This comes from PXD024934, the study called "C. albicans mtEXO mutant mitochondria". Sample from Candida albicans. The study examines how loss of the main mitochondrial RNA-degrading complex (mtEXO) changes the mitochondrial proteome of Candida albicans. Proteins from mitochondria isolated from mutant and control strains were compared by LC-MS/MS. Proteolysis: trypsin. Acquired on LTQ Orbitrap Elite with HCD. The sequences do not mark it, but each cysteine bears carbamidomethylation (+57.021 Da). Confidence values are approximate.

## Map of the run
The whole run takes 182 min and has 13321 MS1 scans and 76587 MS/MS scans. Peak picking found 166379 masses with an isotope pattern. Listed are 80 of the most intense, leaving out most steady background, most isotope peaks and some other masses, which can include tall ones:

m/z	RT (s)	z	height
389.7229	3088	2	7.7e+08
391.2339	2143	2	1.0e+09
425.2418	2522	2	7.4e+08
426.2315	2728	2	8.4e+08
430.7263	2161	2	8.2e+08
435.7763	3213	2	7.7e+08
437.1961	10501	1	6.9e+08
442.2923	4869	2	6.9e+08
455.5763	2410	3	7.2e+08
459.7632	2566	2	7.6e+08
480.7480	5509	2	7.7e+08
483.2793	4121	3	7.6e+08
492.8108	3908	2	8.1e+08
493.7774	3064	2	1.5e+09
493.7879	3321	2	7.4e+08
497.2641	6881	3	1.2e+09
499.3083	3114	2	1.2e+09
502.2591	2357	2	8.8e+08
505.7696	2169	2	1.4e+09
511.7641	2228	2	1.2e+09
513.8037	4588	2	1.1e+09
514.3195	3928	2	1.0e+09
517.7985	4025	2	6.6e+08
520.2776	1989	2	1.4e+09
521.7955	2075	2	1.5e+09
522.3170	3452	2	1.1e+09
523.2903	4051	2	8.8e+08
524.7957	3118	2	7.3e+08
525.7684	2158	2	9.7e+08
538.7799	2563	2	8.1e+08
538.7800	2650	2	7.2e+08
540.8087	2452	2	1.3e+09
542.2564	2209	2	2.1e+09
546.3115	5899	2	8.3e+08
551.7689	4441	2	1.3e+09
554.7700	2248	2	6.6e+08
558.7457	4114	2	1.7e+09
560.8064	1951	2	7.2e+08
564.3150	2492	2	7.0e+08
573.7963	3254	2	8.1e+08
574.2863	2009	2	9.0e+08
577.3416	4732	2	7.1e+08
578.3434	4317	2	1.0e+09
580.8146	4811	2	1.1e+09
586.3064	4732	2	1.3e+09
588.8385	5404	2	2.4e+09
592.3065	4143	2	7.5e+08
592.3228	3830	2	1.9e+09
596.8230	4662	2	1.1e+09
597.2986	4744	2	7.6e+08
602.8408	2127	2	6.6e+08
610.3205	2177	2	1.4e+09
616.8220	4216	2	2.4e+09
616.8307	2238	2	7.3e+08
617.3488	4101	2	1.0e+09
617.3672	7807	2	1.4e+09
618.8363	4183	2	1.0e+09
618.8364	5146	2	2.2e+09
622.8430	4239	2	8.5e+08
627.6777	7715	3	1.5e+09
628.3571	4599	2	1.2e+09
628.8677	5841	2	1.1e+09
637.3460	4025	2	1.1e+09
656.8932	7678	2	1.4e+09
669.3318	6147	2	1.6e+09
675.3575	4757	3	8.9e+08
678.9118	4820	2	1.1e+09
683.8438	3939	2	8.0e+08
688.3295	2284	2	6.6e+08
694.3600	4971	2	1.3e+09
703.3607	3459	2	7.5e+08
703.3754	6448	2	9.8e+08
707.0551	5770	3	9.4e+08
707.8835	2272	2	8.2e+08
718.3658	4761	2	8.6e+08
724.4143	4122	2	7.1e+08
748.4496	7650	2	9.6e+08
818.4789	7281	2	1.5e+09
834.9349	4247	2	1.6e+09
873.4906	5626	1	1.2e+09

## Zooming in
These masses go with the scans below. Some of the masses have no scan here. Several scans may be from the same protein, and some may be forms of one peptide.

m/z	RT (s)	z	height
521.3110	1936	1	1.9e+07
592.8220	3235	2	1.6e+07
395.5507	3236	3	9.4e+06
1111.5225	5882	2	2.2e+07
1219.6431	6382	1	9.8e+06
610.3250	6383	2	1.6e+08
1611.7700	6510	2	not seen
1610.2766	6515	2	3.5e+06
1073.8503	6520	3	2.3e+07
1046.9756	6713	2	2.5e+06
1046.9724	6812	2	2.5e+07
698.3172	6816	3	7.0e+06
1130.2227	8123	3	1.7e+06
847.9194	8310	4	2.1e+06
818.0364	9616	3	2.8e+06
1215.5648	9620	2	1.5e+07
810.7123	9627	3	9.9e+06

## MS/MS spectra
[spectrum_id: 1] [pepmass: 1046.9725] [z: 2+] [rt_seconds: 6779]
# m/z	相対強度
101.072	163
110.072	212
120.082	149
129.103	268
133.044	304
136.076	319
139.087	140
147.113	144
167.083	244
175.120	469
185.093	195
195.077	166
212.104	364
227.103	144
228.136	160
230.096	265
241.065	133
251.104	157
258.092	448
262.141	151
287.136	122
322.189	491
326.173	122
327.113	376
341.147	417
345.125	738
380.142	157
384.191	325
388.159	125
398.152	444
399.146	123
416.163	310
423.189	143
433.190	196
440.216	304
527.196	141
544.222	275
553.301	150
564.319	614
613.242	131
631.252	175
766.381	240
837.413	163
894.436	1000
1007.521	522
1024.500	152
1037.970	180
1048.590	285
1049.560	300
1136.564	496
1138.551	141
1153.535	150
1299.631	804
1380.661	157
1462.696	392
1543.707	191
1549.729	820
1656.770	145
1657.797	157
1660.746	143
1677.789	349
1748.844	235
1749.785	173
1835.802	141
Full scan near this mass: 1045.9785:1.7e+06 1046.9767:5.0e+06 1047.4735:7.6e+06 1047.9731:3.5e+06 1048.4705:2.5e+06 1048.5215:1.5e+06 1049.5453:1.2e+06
Peptide: CPSAQSYYELGASDLEFR
Probability correct: 99%
Matched peaks: 175.120 is y1, 322.189 is y2, 564.319 is y4, 766.381 is y6, 837.413 is y7, 894.436 is y8, 1007.521 is y9, 1136.564 is y10, 1299.631 is y11, 1462.696 is y12, 1549.729 is y13, 1677.789 is y14, 1748.844 is y15, 258.092 is b2, 345.125 is b3, 416.163 is b4, 544.222 is b5, 631.252 is b6, 1660.746 is y14-NH3, 327.113 is b3-H2O, 398.152 is b4-H2O, 527.196 is b5-NH3, 613.242 is b6-H2O, 133.044 is a1, 230.096 is a2, 1037.970 is precursor-H2O++, 167.083 is int(PS-H2O), 185.093 is int(PS), 251.104 is int(SY), 287.136 is int(SAQ), 384.191 is int(PSAQ), 101.072 is immonium Q, 120.082 is immonium F, 136.076 is immonium Y

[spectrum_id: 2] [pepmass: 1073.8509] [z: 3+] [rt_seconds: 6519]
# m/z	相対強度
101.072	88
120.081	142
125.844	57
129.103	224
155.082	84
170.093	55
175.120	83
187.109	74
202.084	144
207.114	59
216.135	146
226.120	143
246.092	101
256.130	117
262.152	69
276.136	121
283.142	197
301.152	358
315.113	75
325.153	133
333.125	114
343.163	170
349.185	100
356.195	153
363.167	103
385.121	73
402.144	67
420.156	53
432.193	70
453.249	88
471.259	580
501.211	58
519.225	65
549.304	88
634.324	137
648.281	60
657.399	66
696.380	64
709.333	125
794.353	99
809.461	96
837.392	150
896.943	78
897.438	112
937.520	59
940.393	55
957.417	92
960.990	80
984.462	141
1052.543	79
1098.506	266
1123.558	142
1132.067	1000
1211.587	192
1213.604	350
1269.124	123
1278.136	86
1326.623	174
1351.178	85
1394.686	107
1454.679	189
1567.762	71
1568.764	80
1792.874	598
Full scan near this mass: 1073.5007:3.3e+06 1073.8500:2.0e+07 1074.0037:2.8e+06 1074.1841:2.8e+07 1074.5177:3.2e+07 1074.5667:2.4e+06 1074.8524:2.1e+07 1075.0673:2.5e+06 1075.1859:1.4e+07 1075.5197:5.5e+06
Peptide: VSNMSFQYPGTSKPQIQDINFQCSLSSR
Probability correct: 99%
Matched peaks: 175.120 is y1, 262.152 is y2, 349.185 is y3, 549.304 is y5, 709.333 is y6, 837.392 is y7, 984.462 is y8, 1098.506 is y9, 1211.587 is y10, 1326.623 is y11, 1454.679 is y12, 1567.762 is y13, 1792.874 is y15, 896.943 is y15++, 960.990 is y16++, 1132.067 is y20++, 1213.604 is y21++, 1394.686 is y24++, 187.109 is b2, 301.152 is b3, 432.193 is b4, 519.225 is b5, 794.353 is b7, 957.417 is b8, 1123.558 is y20-NH3++, 1269.124 is y22-NH3++, 283.142 is b3-H2O, 501.211 is b5-H2O, 648.281 is b6-H2O, 940.393 is b8-NH3, 155.082 is int(PG), 202.084 is int(SN), 216.135 is int(SK), 226.120 is int(PQ), 246.092 is int(NM), 256.130 is int(PGT), 276.136 is int(FQ), 315.113 is int(SNM-H2O), 333.125 is int(SNM), 343.163 is int(DIN), 363.167 is int(SFQ), 420.156 is int(SNMS), 471.259 is int(PGTSK), 101.072 is immonium Q, 120.081 is immonium F, 897.438 is y15++ isotope, 1568.764 is y13 isotope

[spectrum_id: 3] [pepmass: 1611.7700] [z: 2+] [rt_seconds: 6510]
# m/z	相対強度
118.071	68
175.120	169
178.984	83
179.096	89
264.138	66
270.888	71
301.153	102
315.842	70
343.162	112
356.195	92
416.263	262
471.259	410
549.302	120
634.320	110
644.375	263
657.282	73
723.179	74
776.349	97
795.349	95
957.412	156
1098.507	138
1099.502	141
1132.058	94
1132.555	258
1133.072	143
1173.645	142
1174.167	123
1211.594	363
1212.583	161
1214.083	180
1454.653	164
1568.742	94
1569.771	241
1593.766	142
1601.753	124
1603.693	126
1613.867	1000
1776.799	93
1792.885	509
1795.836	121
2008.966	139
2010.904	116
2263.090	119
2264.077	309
Peptide: VSNMSFQYPGTSKPQIQDINFQCSLSSR picked at isotope +3
Probability correct: 70%
Competing matches: VSNMSFQYPGTSKPQIQ[+0.9840]DINFQCSLSSR picked at isotope +2 (15%); something else (15%)
The extra dalton could be deamidation or an isotope peak.
Matched peaks (top candidate): 175.120 is y1, 549.302 is y5, 1098.507 is y9, 1211.594 is y10, 1454.653 is y12, 1792.885 is y15, 2263.090 is y20, 1132.058 is y20++, 301.153 is b3, 957.412 is b8, 2008.966 is b18, 776.349 is b7-H2O, 1601.753 is precursor-NH3++, 343.162 is int(DIN), 471.259 is int(PGTSK), 1099.502 is y9 isotope, 1132.555 is y20++ isotope, 2264.077 is y20 isotope

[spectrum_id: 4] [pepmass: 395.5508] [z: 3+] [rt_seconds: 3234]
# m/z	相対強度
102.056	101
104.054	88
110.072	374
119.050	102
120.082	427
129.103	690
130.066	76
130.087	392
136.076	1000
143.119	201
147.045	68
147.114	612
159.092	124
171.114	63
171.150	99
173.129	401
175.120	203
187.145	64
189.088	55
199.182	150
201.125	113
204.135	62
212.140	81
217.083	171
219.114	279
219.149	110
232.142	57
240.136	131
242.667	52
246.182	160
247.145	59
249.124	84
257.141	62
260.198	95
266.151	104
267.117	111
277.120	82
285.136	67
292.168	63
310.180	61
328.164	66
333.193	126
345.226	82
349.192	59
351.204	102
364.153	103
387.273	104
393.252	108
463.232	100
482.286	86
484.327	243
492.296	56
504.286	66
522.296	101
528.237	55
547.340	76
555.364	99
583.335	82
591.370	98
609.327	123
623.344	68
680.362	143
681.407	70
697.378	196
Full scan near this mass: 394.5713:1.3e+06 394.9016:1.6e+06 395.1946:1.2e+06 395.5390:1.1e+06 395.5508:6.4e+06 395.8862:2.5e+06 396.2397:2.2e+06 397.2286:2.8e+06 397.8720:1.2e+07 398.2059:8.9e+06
Peptide: YKGNLSEFVK
Probability correct: 99%
Matched peaks: 147.114 is y1, 246.182 is y2, 393.252 is y3, 522.296 is y4, 609.327 is y5, 292.168 is b2, 349.192 is b3, 463.232 is b4, 129.103 is y1-H2O, 130.087 is y1-NH3, 504.286 is y4-H2O, 364.153 is int(SEF), 102.056 is immonium E, 120.082 is immonium F, 136.076 is immonium Y

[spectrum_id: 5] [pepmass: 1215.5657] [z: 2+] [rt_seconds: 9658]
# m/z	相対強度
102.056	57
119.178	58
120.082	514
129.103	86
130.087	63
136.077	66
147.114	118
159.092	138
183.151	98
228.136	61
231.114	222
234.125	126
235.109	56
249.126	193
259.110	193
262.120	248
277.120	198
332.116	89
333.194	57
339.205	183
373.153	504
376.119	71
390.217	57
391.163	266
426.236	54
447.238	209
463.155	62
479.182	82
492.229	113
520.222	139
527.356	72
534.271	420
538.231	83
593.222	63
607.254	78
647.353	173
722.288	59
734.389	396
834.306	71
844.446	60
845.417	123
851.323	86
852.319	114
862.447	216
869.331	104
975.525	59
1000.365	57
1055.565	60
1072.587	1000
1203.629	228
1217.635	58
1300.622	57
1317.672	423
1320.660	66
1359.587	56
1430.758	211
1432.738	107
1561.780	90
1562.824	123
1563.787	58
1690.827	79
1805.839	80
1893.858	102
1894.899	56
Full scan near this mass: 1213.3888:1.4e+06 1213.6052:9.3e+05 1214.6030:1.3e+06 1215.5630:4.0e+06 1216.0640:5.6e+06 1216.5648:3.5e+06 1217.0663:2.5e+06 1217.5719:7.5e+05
Peptide: EFNFSDEMINMPIQSLSGGWK
Probability correct: 99%
Matched peaks: 147.114 is y1, 333.194 is y2, 390.217 is y3, 447.238 is y4, 534.271 is y5, 647.353 is y6, 734.389 is y7, 862.447 is y8, 975.525 is y9, 1072.587 is y10, 1203.629 is y11, 1317.672 is y12, 1430.758 is y13, 1561.780 is y14, 1690.827 is y15, 1805.839 is y16, 277.120 is b2, 391.163 is b3, 538.231 is b4, 869.331 is b7, 1000.365 is b8, 129.103 is y1-H2O, 130.087 is y1-NH3, 844.446 is y8-H2O, 845.417 is y8-NH3, 1055.565 is y10-NH3, 1300.622 is y12-NH3, 259.110 is b2-H2O, 373.153 is b3-H2O, 520.222 is b4-H2O, 607.254 is b5-H2O, 722.288 is b6-H2O, 851.323 is b7-H2O, 852.319 is b7-NH3, 102.056 is a1, 249.126 is a2, 228.136 is int(IN), 234.125 is int(FN-CO), 235.109 is int(FS), 262.120 is int(FN), 339.205 is int(PIQ), 376.119 is int(DEM), 426.236 is int(PIQS), 463.155 is int(SDEM), 479.182 is int(FSDE), 120.082 is immonium F, 159.092 is immonium W

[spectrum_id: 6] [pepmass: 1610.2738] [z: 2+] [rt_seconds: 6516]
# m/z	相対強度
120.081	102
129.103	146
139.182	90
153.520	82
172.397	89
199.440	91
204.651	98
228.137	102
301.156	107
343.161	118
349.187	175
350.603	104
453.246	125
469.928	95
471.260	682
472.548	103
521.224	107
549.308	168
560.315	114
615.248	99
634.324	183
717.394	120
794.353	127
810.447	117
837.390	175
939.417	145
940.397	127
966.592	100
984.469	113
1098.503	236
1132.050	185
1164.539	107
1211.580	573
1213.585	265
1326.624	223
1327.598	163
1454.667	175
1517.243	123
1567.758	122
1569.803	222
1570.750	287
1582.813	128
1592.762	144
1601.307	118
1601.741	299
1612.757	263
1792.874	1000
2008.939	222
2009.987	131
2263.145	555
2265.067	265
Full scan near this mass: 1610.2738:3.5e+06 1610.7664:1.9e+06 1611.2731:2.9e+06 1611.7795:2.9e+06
Same neutral mass as scan 2, in a different charge state and at about the same time. Recurring here: scan 2's y9, y10, y11, y12, y13, y15, y20++ and y21++.
Peptide: VSNMSFQYPGTSKPQIQDINFQCSLSSR
Probability correct: 99%
Matched peaks: 349.187 is y3, 549.308 is y5, 837.390 is y7, 984.469 is y8, 1098.503 is y9, 1211.580 is y10, 1326.624 is y11, 1454.667 is y12, 1567.758 is y13, 1792.874 is y15, 2263.145 is y20, 1132.050 is y20++, 1213.585 is y21++, 1517.243 is y26++, 301.156 is b3, 794.353 is b7, 2008.939 is b18, 939.417 is b8-H2O, 940.397 is b8-NH3, 1327.598 is b23-NH3++, 1601.741 is precursor-NH3++, 228.137 is int(IN), 343.161 is int(DIN), 471.260 is int(PGTSK), 120.081 is immonium F

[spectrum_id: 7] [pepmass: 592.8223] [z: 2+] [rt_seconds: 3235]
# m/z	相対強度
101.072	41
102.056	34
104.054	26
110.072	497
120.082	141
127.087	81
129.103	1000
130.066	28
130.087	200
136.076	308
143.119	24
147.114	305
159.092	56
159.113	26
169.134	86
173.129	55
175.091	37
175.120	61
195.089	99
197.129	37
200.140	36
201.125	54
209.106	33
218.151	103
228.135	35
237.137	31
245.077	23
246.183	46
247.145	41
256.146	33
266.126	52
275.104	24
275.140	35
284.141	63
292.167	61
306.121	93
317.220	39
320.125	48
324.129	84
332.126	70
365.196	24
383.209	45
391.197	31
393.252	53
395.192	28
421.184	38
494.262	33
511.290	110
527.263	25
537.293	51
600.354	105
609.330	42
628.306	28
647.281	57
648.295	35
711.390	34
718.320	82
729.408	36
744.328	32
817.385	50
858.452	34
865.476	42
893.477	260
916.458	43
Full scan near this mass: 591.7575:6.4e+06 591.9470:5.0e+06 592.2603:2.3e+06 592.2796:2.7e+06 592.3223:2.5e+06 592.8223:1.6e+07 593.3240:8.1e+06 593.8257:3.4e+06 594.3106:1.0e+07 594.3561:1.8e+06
Same neutral mass as scan 4, at another charge and at about the same time. Recurring here: that scan's b2, y1, y2, y3 and y5.
Peptide: YKGNLSEFVK
Probability correct: 99%
Matched peaks: 147.114 is y1, 246.183 is y2, 393.252 is y3, 609.330 is y5, 893.477 is y8, 511.290 is y9++, 292.167 is b2, 129.103 is y1-H2O, 130.087 is y1-NH3, 275.140 is b2-NH3, 102.056 is immonium E, 120.082 is immonium F, 136.076 is immonium Y

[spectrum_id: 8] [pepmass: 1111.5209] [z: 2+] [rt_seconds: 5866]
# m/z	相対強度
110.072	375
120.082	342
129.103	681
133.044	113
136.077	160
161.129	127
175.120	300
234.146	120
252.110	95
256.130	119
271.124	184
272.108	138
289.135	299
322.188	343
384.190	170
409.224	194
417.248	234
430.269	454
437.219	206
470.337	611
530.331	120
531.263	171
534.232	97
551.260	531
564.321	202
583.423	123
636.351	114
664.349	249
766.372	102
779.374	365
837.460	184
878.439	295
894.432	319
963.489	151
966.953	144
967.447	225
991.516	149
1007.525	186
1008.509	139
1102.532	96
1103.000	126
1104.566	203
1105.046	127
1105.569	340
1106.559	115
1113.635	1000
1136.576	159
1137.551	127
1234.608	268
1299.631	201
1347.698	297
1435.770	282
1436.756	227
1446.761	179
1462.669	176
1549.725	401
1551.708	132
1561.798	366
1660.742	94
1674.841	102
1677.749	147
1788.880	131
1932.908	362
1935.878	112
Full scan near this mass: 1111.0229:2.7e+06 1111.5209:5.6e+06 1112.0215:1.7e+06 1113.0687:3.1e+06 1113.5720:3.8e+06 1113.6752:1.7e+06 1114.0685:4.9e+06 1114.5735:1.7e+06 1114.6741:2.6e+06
Peptide: KCPSAQSYYELGASDLEFR picked at isotope +1
Probability correct: 99%
Matched peaks: 175.120 is y1, 322.188 is y2, 564.321 is y4, 766.372 is y6, 894.432 is y8, 1007.525 is y9, 1136.576 is y10, 1299.631 is y11, 1462.669 is y12, 1549.725 is y13, 1677.749 is y14, 1932.908 is y17, 966.953 is y17++, 289.135 is b2, 1660.742 is y14-NH3, 271.124 is b2-H2O, 272.108 is b2-NH3, 534.232 is b9-H2O++, 256.130 is int(PSA), 384.190 is int(PSAQ), 120.082 is immonium F, 133.044 is immonium C(cam), 136.077 is immonium Y, 967.447 is y17++ isotope

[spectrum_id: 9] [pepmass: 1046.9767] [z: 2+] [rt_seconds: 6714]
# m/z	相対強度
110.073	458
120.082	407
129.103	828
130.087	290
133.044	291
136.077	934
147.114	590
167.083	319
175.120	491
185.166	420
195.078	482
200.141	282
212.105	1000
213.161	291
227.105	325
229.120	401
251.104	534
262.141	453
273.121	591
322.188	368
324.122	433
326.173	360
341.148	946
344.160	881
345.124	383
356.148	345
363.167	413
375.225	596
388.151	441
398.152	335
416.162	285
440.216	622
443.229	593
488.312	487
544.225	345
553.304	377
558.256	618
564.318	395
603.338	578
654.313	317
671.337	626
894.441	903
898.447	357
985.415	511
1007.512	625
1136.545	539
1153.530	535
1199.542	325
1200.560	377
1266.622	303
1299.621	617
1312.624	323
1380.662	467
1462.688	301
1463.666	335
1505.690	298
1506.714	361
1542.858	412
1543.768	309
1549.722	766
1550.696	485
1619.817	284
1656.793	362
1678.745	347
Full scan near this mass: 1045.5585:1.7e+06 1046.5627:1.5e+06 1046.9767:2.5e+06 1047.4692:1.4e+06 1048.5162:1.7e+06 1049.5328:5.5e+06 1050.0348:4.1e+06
The same precursor as scan 1. Recurring here: scan 1's y2, y4, y8, y9, y10, y11, y12 and y13.
Peptide: CPSAQSYYELGASDLEFR
Probability correct: 99%
Matched peaks: 175.120 is y1, 322.188 is y2, 564.318 is y4, 894.441 is y8, 1007.512 is y9, 1136.545 is y10, 1299.621 is y11, 1462.688 is y12, 1549.722 is y13, 345.124 is b3, 416.162 is b4, 544.225 is b5, 398.152 is b4-H2O, 133.044 is a1, 120.082 is immonium F, 136.077 is immonium Y

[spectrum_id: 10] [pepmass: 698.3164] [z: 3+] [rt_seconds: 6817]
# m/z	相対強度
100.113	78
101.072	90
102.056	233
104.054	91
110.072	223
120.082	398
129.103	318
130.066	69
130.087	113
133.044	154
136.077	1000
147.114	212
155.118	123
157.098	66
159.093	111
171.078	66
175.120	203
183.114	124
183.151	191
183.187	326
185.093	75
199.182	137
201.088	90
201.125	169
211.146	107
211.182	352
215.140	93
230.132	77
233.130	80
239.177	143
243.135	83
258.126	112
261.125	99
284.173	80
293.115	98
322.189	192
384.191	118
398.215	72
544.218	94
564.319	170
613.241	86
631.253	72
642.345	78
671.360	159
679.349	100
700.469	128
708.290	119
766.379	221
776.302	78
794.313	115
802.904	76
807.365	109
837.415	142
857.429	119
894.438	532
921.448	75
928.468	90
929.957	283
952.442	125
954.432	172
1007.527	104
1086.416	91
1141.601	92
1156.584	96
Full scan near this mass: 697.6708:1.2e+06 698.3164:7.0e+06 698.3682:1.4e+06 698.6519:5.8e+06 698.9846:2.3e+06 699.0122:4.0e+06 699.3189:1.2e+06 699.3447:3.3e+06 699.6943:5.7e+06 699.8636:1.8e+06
The same neutral mass as scan 1, in a different charge state. Recurring here: that scan's b6, y1, y2, y4, y6, y7, y8 and y9.
Peptide: CPSAQSYYELGASDLEFR
Probability correct: 99%
Matched peaks: 175.120 is y1, 322.189 is y2, 564.319 is y4, 679.349 is y5, 766.379 is y6, 837.415 is y7, 894.438 is y8, 1007.527 is y9, 544.218 is b5, 631.253 is b6, 794.313 is b7, 1086.416 is b9, 613.241 is b6-H2O, 776.302 is b7-H2O, 133.044 is a1, 384.191 is int(PSAQ), 101.072 is immonium Q, 102.056 is immonium E, 120.082 is immonium F, 136.077 is immonium Y

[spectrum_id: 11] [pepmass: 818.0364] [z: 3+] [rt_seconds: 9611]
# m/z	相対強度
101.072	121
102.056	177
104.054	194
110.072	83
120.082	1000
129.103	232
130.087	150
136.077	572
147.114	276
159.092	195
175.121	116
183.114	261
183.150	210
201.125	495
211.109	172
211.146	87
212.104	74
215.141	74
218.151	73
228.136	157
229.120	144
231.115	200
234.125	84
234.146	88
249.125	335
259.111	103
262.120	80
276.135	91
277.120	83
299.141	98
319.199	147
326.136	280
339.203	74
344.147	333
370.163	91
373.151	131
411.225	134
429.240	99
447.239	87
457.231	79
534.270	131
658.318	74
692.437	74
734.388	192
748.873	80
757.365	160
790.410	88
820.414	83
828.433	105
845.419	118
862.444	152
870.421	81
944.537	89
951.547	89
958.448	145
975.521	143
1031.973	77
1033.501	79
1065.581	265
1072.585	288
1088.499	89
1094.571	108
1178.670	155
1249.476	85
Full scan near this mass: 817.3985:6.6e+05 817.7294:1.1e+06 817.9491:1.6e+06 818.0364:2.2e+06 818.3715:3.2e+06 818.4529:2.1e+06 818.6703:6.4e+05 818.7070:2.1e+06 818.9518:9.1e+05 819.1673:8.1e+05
Peptide: EFNFSDEMINMPIQSLSGGWK plus a sodium ion in place of a proton (+21.982 Da), site not determined
Probability correct: 40%
Competing matches: something else (60%)
Matched peaks: 147.114 is y1, 447.239 is y4, 534.270 is y5, 734.388 is y7, 862.444 is y8, 1072.585 is y10, 1088.499 is y19++, 277.120 is b2, 1249.476 is b10, 129.103 is y1-H2O, 130.087 is y1-NH3, 845.419 is y8-NH3, 259.111 is b2-H2O, 373.151 is b3-H2O, 102.056 is a1, 249.125 is a2, 339.203 is int(PIQ), 101.072 is immonium Q, 104.054 is immonium M, 120.082 is immonium F, 159.092 is immonium W

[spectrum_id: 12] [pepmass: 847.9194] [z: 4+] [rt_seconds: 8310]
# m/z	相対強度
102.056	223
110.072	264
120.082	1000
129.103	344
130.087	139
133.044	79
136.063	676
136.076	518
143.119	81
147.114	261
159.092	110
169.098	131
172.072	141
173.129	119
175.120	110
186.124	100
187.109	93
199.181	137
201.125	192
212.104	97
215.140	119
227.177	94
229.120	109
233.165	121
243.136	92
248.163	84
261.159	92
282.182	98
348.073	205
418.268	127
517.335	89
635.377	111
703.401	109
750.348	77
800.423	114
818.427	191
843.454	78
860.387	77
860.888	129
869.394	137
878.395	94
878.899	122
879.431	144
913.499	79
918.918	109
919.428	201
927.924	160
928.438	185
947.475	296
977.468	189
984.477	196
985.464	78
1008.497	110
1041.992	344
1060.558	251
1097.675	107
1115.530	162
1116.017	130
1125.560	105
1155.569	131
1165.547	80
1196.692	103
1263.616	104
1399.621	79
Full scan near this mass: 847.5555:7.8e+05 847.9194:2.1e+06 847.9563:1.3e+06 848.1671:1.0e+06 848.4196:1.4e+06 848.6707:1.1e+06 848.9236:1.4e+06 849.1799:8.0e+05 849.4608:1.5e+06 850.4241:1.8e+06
Peptide: TVYVEHDIDGTHADTTVVEFVIEDGEVGLTK
Probability correct: 90%
Matched peaks: 147.114 is y1, 248.163 is y2, 418.268 is y4, 517.335 is y5, 703.401 is y7, 818.427 is y8, 947.475 is y9, 1060.558 is y10, 201.125 is b2, 878.395 is b16++, 927.924 is b17++, 977.468 is b18++, 1041.992 is b19++, 1115.530 is b20++, 129.103 is y1-H2O, 130.087 is y1-NH3, 800.423 is y8-H2O, 869.394 is b16-H2O++, 918.918 is b17-H2O++, 173.129 is a2, 215.140 is int(LT), 229.120 is int(VE), 243.136 is int(IE), 102.056 is immonium E, 110.072 is immonium H, 120.082 is immonium F, 136.076 is immonium Y, 878.899 is b16++ isotope, 919.428 is b17-H2O++ isotope

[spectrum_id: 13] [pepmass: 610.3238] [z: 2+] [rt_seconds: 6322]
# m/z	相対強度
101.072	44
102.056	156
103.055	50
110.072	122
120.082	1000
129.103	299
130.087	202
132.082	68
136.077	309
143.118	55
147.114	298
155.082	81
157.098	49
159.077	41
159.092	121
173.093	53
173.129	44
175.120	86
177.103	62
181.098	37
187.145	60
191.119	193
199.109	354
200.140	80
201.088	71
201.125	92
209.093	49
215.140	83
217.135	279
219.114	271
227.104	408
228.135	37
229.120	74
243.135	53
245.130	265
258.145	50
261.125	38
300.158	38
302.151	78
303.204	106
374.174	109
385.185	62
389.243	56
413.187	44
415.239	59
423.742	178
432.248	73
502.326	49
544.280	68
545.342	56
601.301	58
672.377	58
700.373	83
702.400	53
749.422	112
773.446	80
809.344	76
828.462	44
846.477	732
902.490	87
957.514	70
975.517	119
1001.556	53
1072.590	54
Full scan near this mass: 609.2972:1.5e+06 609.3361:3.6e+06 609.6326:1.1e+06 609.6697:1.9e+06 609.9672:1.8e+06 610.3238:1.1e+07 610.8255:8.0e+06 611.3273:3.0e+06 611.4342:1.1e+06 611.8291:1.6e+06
Peptide: FPEPGFLEGVK
Probability correct: 99%
Matched peaks: 147.114 is y1, 303.204 is y3, 432.248 is y4, 749.422 is y7, 846.477 is y8, 423.742 is y8++, 975.517 is y9, 245.130 is b2, 374.174 is b3, 129.103 is y1-H2O, 130.087 is y1-NH3, 828.462 is y8-H2O, 957.514 is y9-H2O, 217.135 is a2, 155.082 is int(PG), 157.098 is int(GV), 199.109 is int(PE-CO), 209.093 is int(PE-H2O), 215.140 is int(LE-CO), 227.104 is int(PE), 243.135 is int(LE), 300.158 is int(LEG), 302.151 is int(PGF), 415.239 is int(PGFL), 544.280 is int(PGFLE), 601.301 is int(PGFLEG), 102.056 is immonium E, 120.082 is immonium F

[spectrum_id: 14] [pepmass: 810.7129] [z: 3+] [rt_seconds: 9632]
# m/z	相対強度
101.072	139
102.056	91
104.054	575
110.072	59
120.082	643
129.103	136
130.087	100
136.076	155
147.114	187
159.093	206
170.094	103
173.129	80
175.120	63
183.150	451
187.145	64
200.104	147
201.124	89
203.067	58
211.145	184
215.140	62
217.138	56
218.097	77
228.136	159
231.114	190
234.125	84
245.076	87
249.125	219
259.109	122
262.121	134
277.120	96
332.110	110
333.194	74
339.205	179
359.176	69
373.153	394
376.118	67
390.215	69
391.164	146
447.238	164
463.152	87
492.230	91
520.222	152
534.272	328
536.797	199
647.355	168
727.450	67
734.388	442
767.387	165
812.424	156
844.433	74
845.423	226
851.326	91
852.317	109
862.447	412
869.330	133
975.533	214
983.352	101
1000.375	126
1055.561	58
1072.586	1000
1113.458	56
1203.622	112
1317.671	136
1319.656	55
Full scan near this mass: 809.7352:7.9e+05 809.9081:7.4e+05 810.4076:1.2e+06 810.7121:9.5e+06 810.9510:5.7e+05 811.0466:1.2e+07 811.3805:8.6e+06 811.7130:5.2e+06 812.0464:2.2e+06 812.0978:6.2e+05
Same neutral mass as scan 5, at another charge and at about the same time. The peaks in common include that scan's y5, y6, y7, y8, y9, y10, y11 and y12.
Peptide: EFNFSDEMINMPIQSLSGGWK
Probability correct: 99%
Matched peaks: 147.114 is y1, 333.194 is y2, 390.215 is y3, 447.238 is y4, 534.272 is y5, 647.355 is y6, 734.388 is y7, 862.447 is y8, 975.533 is y9, 1072.586 is y10, 536.797 is y10++, 1203.622 is y11, 1317.671 is y12, 277.120 is b2, 391.164 is b3, 869.330 is b7, 1000.375 is b8, 1113.458 is b9, 129.103 is y1-H2O, 130.087 is y1-NH3, 844.433 is y8-H2O, 845.423 is y8-NH3, 1055.561 is y10-NH3, 259.109 is b2-H2O, 373.153 is b3-H2O, 520.222 is b4-H2O, 851.326 is b7-H2O, 852.317 is b7-NH3, 983.352 is b8-NH3, 102.056 is a1, 249.125 is a2, 173.129 is int(SL-CO), 183.150 is int(PI-CO), 201.124 is int(SL), 203.067 is int(SD), 211.145 is int(PI), 228.136 is int(IN), 234.125 is int(FN-CO), 245.076 is int(DE), 262.121 is int(FN), 332.110 is int(SDE), 339.205 is int(PIQ), 359.176 is int(MIN), 376.118 is int(DEM), 463.152 is int(SDEM), 101.072 is immonium Q, 104.054 is immonium M, 120.082 is immonium F, 159.093 is immonium W

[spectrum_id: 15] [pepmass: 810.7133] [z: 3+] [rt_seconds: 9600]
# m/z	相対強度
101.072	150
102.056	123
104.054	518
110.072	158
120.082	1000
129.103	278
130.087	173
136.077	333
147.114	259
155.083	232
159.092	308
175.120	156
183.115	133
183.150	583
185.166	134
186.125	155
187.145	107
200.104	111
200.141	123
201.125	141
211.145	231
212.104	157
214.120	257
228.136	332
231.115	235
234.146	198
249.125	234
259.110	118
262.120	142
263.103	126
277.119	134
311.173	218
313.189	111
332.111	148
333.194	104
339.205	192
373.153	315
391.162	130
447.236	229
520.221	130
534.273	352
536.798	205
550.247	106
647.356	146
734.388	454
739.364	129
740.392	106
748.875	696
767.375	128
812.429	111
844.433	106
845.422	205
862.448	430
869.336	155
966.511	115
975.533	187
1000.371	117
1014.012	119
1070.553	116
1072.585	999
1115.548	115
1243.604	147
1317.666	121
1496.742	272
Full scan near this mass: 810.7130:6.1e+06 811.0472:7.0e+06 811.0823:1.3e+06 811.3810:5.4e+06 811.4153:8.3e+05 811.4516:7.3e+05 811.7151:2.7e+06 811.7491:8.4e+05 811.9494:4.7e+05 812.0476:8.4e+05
The same precursor as scan 14. Recurring here: scan 14's y5, y6, y7, y8, y9, y10, y10++ and y12.
Peptide: EFNFSDEMINMPIQSLSGGWK
Probability correct: 99%
Matched peaks: 147.114 is y1, 333.194 is y2, 447.236 is y4, 534.273 is y5, 647.356 is y6, 734.388 is y7, 862.448 is y8, 975.533 is y9, 1072.585 is y10, 536.798 is y10++, 1317.666 is y12, 277.119 is b2, 391.162 is b3, 869.336 is b7, 1000.371 is b8, 129.103 is y1-H2O, 130.087 is y1-NH3, 844.433 is y8-H2O, 845.422 is y8-NH3, 259.110 is b2-H2O, 373.153 is b3-H2O, 520.221 is b4-H2O, 102.056 is a1, 249.125 is a2, 183.115 is int(SL-H2O), 183.150 is int(PI-CO), 200.141 is int(IN-CO), 201.125 is int(SL), 211.145 is int(PI), 228.136 is int(IN), 262.120 is int(FN), 332.111 is int(SDE), 339.205 is int(PIQ), 101.072 is immonium Q, 104.054 is immonium M, 120.082 is immonium F, 159.092 is immonium W

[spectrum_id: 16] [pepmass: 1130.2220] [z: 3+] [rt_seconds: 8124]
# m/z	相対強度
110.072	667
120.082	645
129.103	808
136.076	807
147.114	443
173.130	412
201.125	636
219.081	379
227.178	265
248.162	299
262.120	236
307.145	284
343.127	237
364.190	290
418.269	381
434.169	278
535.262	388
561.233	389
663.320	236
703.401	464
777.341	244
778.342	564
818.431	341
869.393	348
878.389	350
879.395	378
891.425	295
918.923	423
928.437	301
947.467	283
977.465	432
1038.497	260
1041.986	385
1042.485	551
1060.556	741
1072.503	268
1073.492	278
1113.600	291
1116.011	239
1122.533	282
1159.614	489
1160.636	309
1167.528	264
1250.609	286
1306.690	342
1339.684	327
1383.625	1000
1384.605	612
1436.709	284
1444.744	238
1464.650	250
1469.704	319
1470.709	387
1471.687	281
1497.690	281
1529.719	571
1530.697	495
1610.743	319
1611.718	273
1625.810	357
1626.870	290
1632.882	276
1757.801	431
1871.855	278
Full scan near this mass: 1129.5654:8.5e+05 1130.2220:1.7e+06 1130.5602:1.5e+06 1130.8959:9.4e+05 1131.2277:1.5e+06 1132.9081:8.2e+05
The same neutral mass as scan 12, at another charge, but 3 min earlier. Shared peaks include scan 12's b19++, y1, y2, y4, y7, y8, y9 and y10.
Peptide: TVYVEHDIDGTHADTTVVEFVIEDGEVGLTK
Probability correct: 99%
Matched peaks: 147.114 is y1, 248.162 is y2, 418.269 is y4, 703.401 is y7, 818.431 is y8, 947.467 is y9, 1060.556 is y10, 1159.614 is y11, 1306.690 is y12, 201.125 is b2, 364.190 is b3, 1072.503 is b9, 777.341 is b14++, 878.389 is b16++, 977.465 is b18++, 1041.986 is b19++, 129.103 is y1-H2O, 869.393 is b16-H2O++, 918.923 is b17-H2O++, 173.130 is a2, 110.072 is immonium H, 120.082 is immonium F, 136.076 is immonium Y, 1042.485 is b19++ isotope

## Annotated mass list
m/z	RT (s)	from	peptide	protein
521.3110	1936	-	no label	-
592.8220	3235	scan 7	YKGNLSEFVK	CEF3
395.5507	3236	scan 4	YKGNLSEFVK	CEF3
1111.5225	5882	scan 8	KCPSAQSYYELGASDLEFR picked at isotope +1	CEF3
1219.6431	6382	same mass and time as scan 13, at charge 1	FPEPGFLEGVK	CEF3
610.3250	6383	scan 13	FPEPGFLEGVK	CEF3
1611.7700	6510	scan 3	VSNMSFQYPGTSKPQIQDINFQCSLSSR picked at isotope +3 (uncertain)	CEF3
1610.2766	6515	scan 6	VSNMSFQYPGTSKPQIQDINFQCSLSSR	CEF3
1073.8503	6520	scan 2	VSNMSFQYPGTSKPQIQDINFQCSLSSR	CEF3
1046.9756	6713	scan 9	CPSAQSYYELGASDLEFR	CEF3
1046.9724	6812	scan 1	CPSAQSYYELGASDLEFR	CEF3
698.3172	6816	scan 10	CPSAQSYYELGASDLEFR	CEF3
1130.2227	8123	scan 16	TVYVEHDIDGTHADTTVVEFVIEDGEVGLTK	CEF3
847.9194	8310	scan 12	TVYVEHDIDGTHADTTVVEFVIEDGEVGLTK	CEF3
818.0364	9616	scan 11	EFNFSDEMINMPIQSLSGGWK + a sodium ion in place of a proton (+21.982 Da) (site open) (only a guess)	CEF3, if the peptide is right
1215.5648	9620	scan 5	EFNFSDEMINMPIQSLSGGWK	CEF3
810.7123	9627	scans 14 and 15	EFNFSDEMINMPIQSLSGGWK	CEF3

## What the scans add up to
- Scans 1, 2, 3, 4, 5, 6, 7, 8, 9, 10, 12, 13, 14, 15 and 16: 7 peptides of Elongation factor 3 (CEF3, P25997). These scans cover residues 495-525, 534-554, 626-665 and 674-701 of its 1050 residues. Scan 11 may belong here too.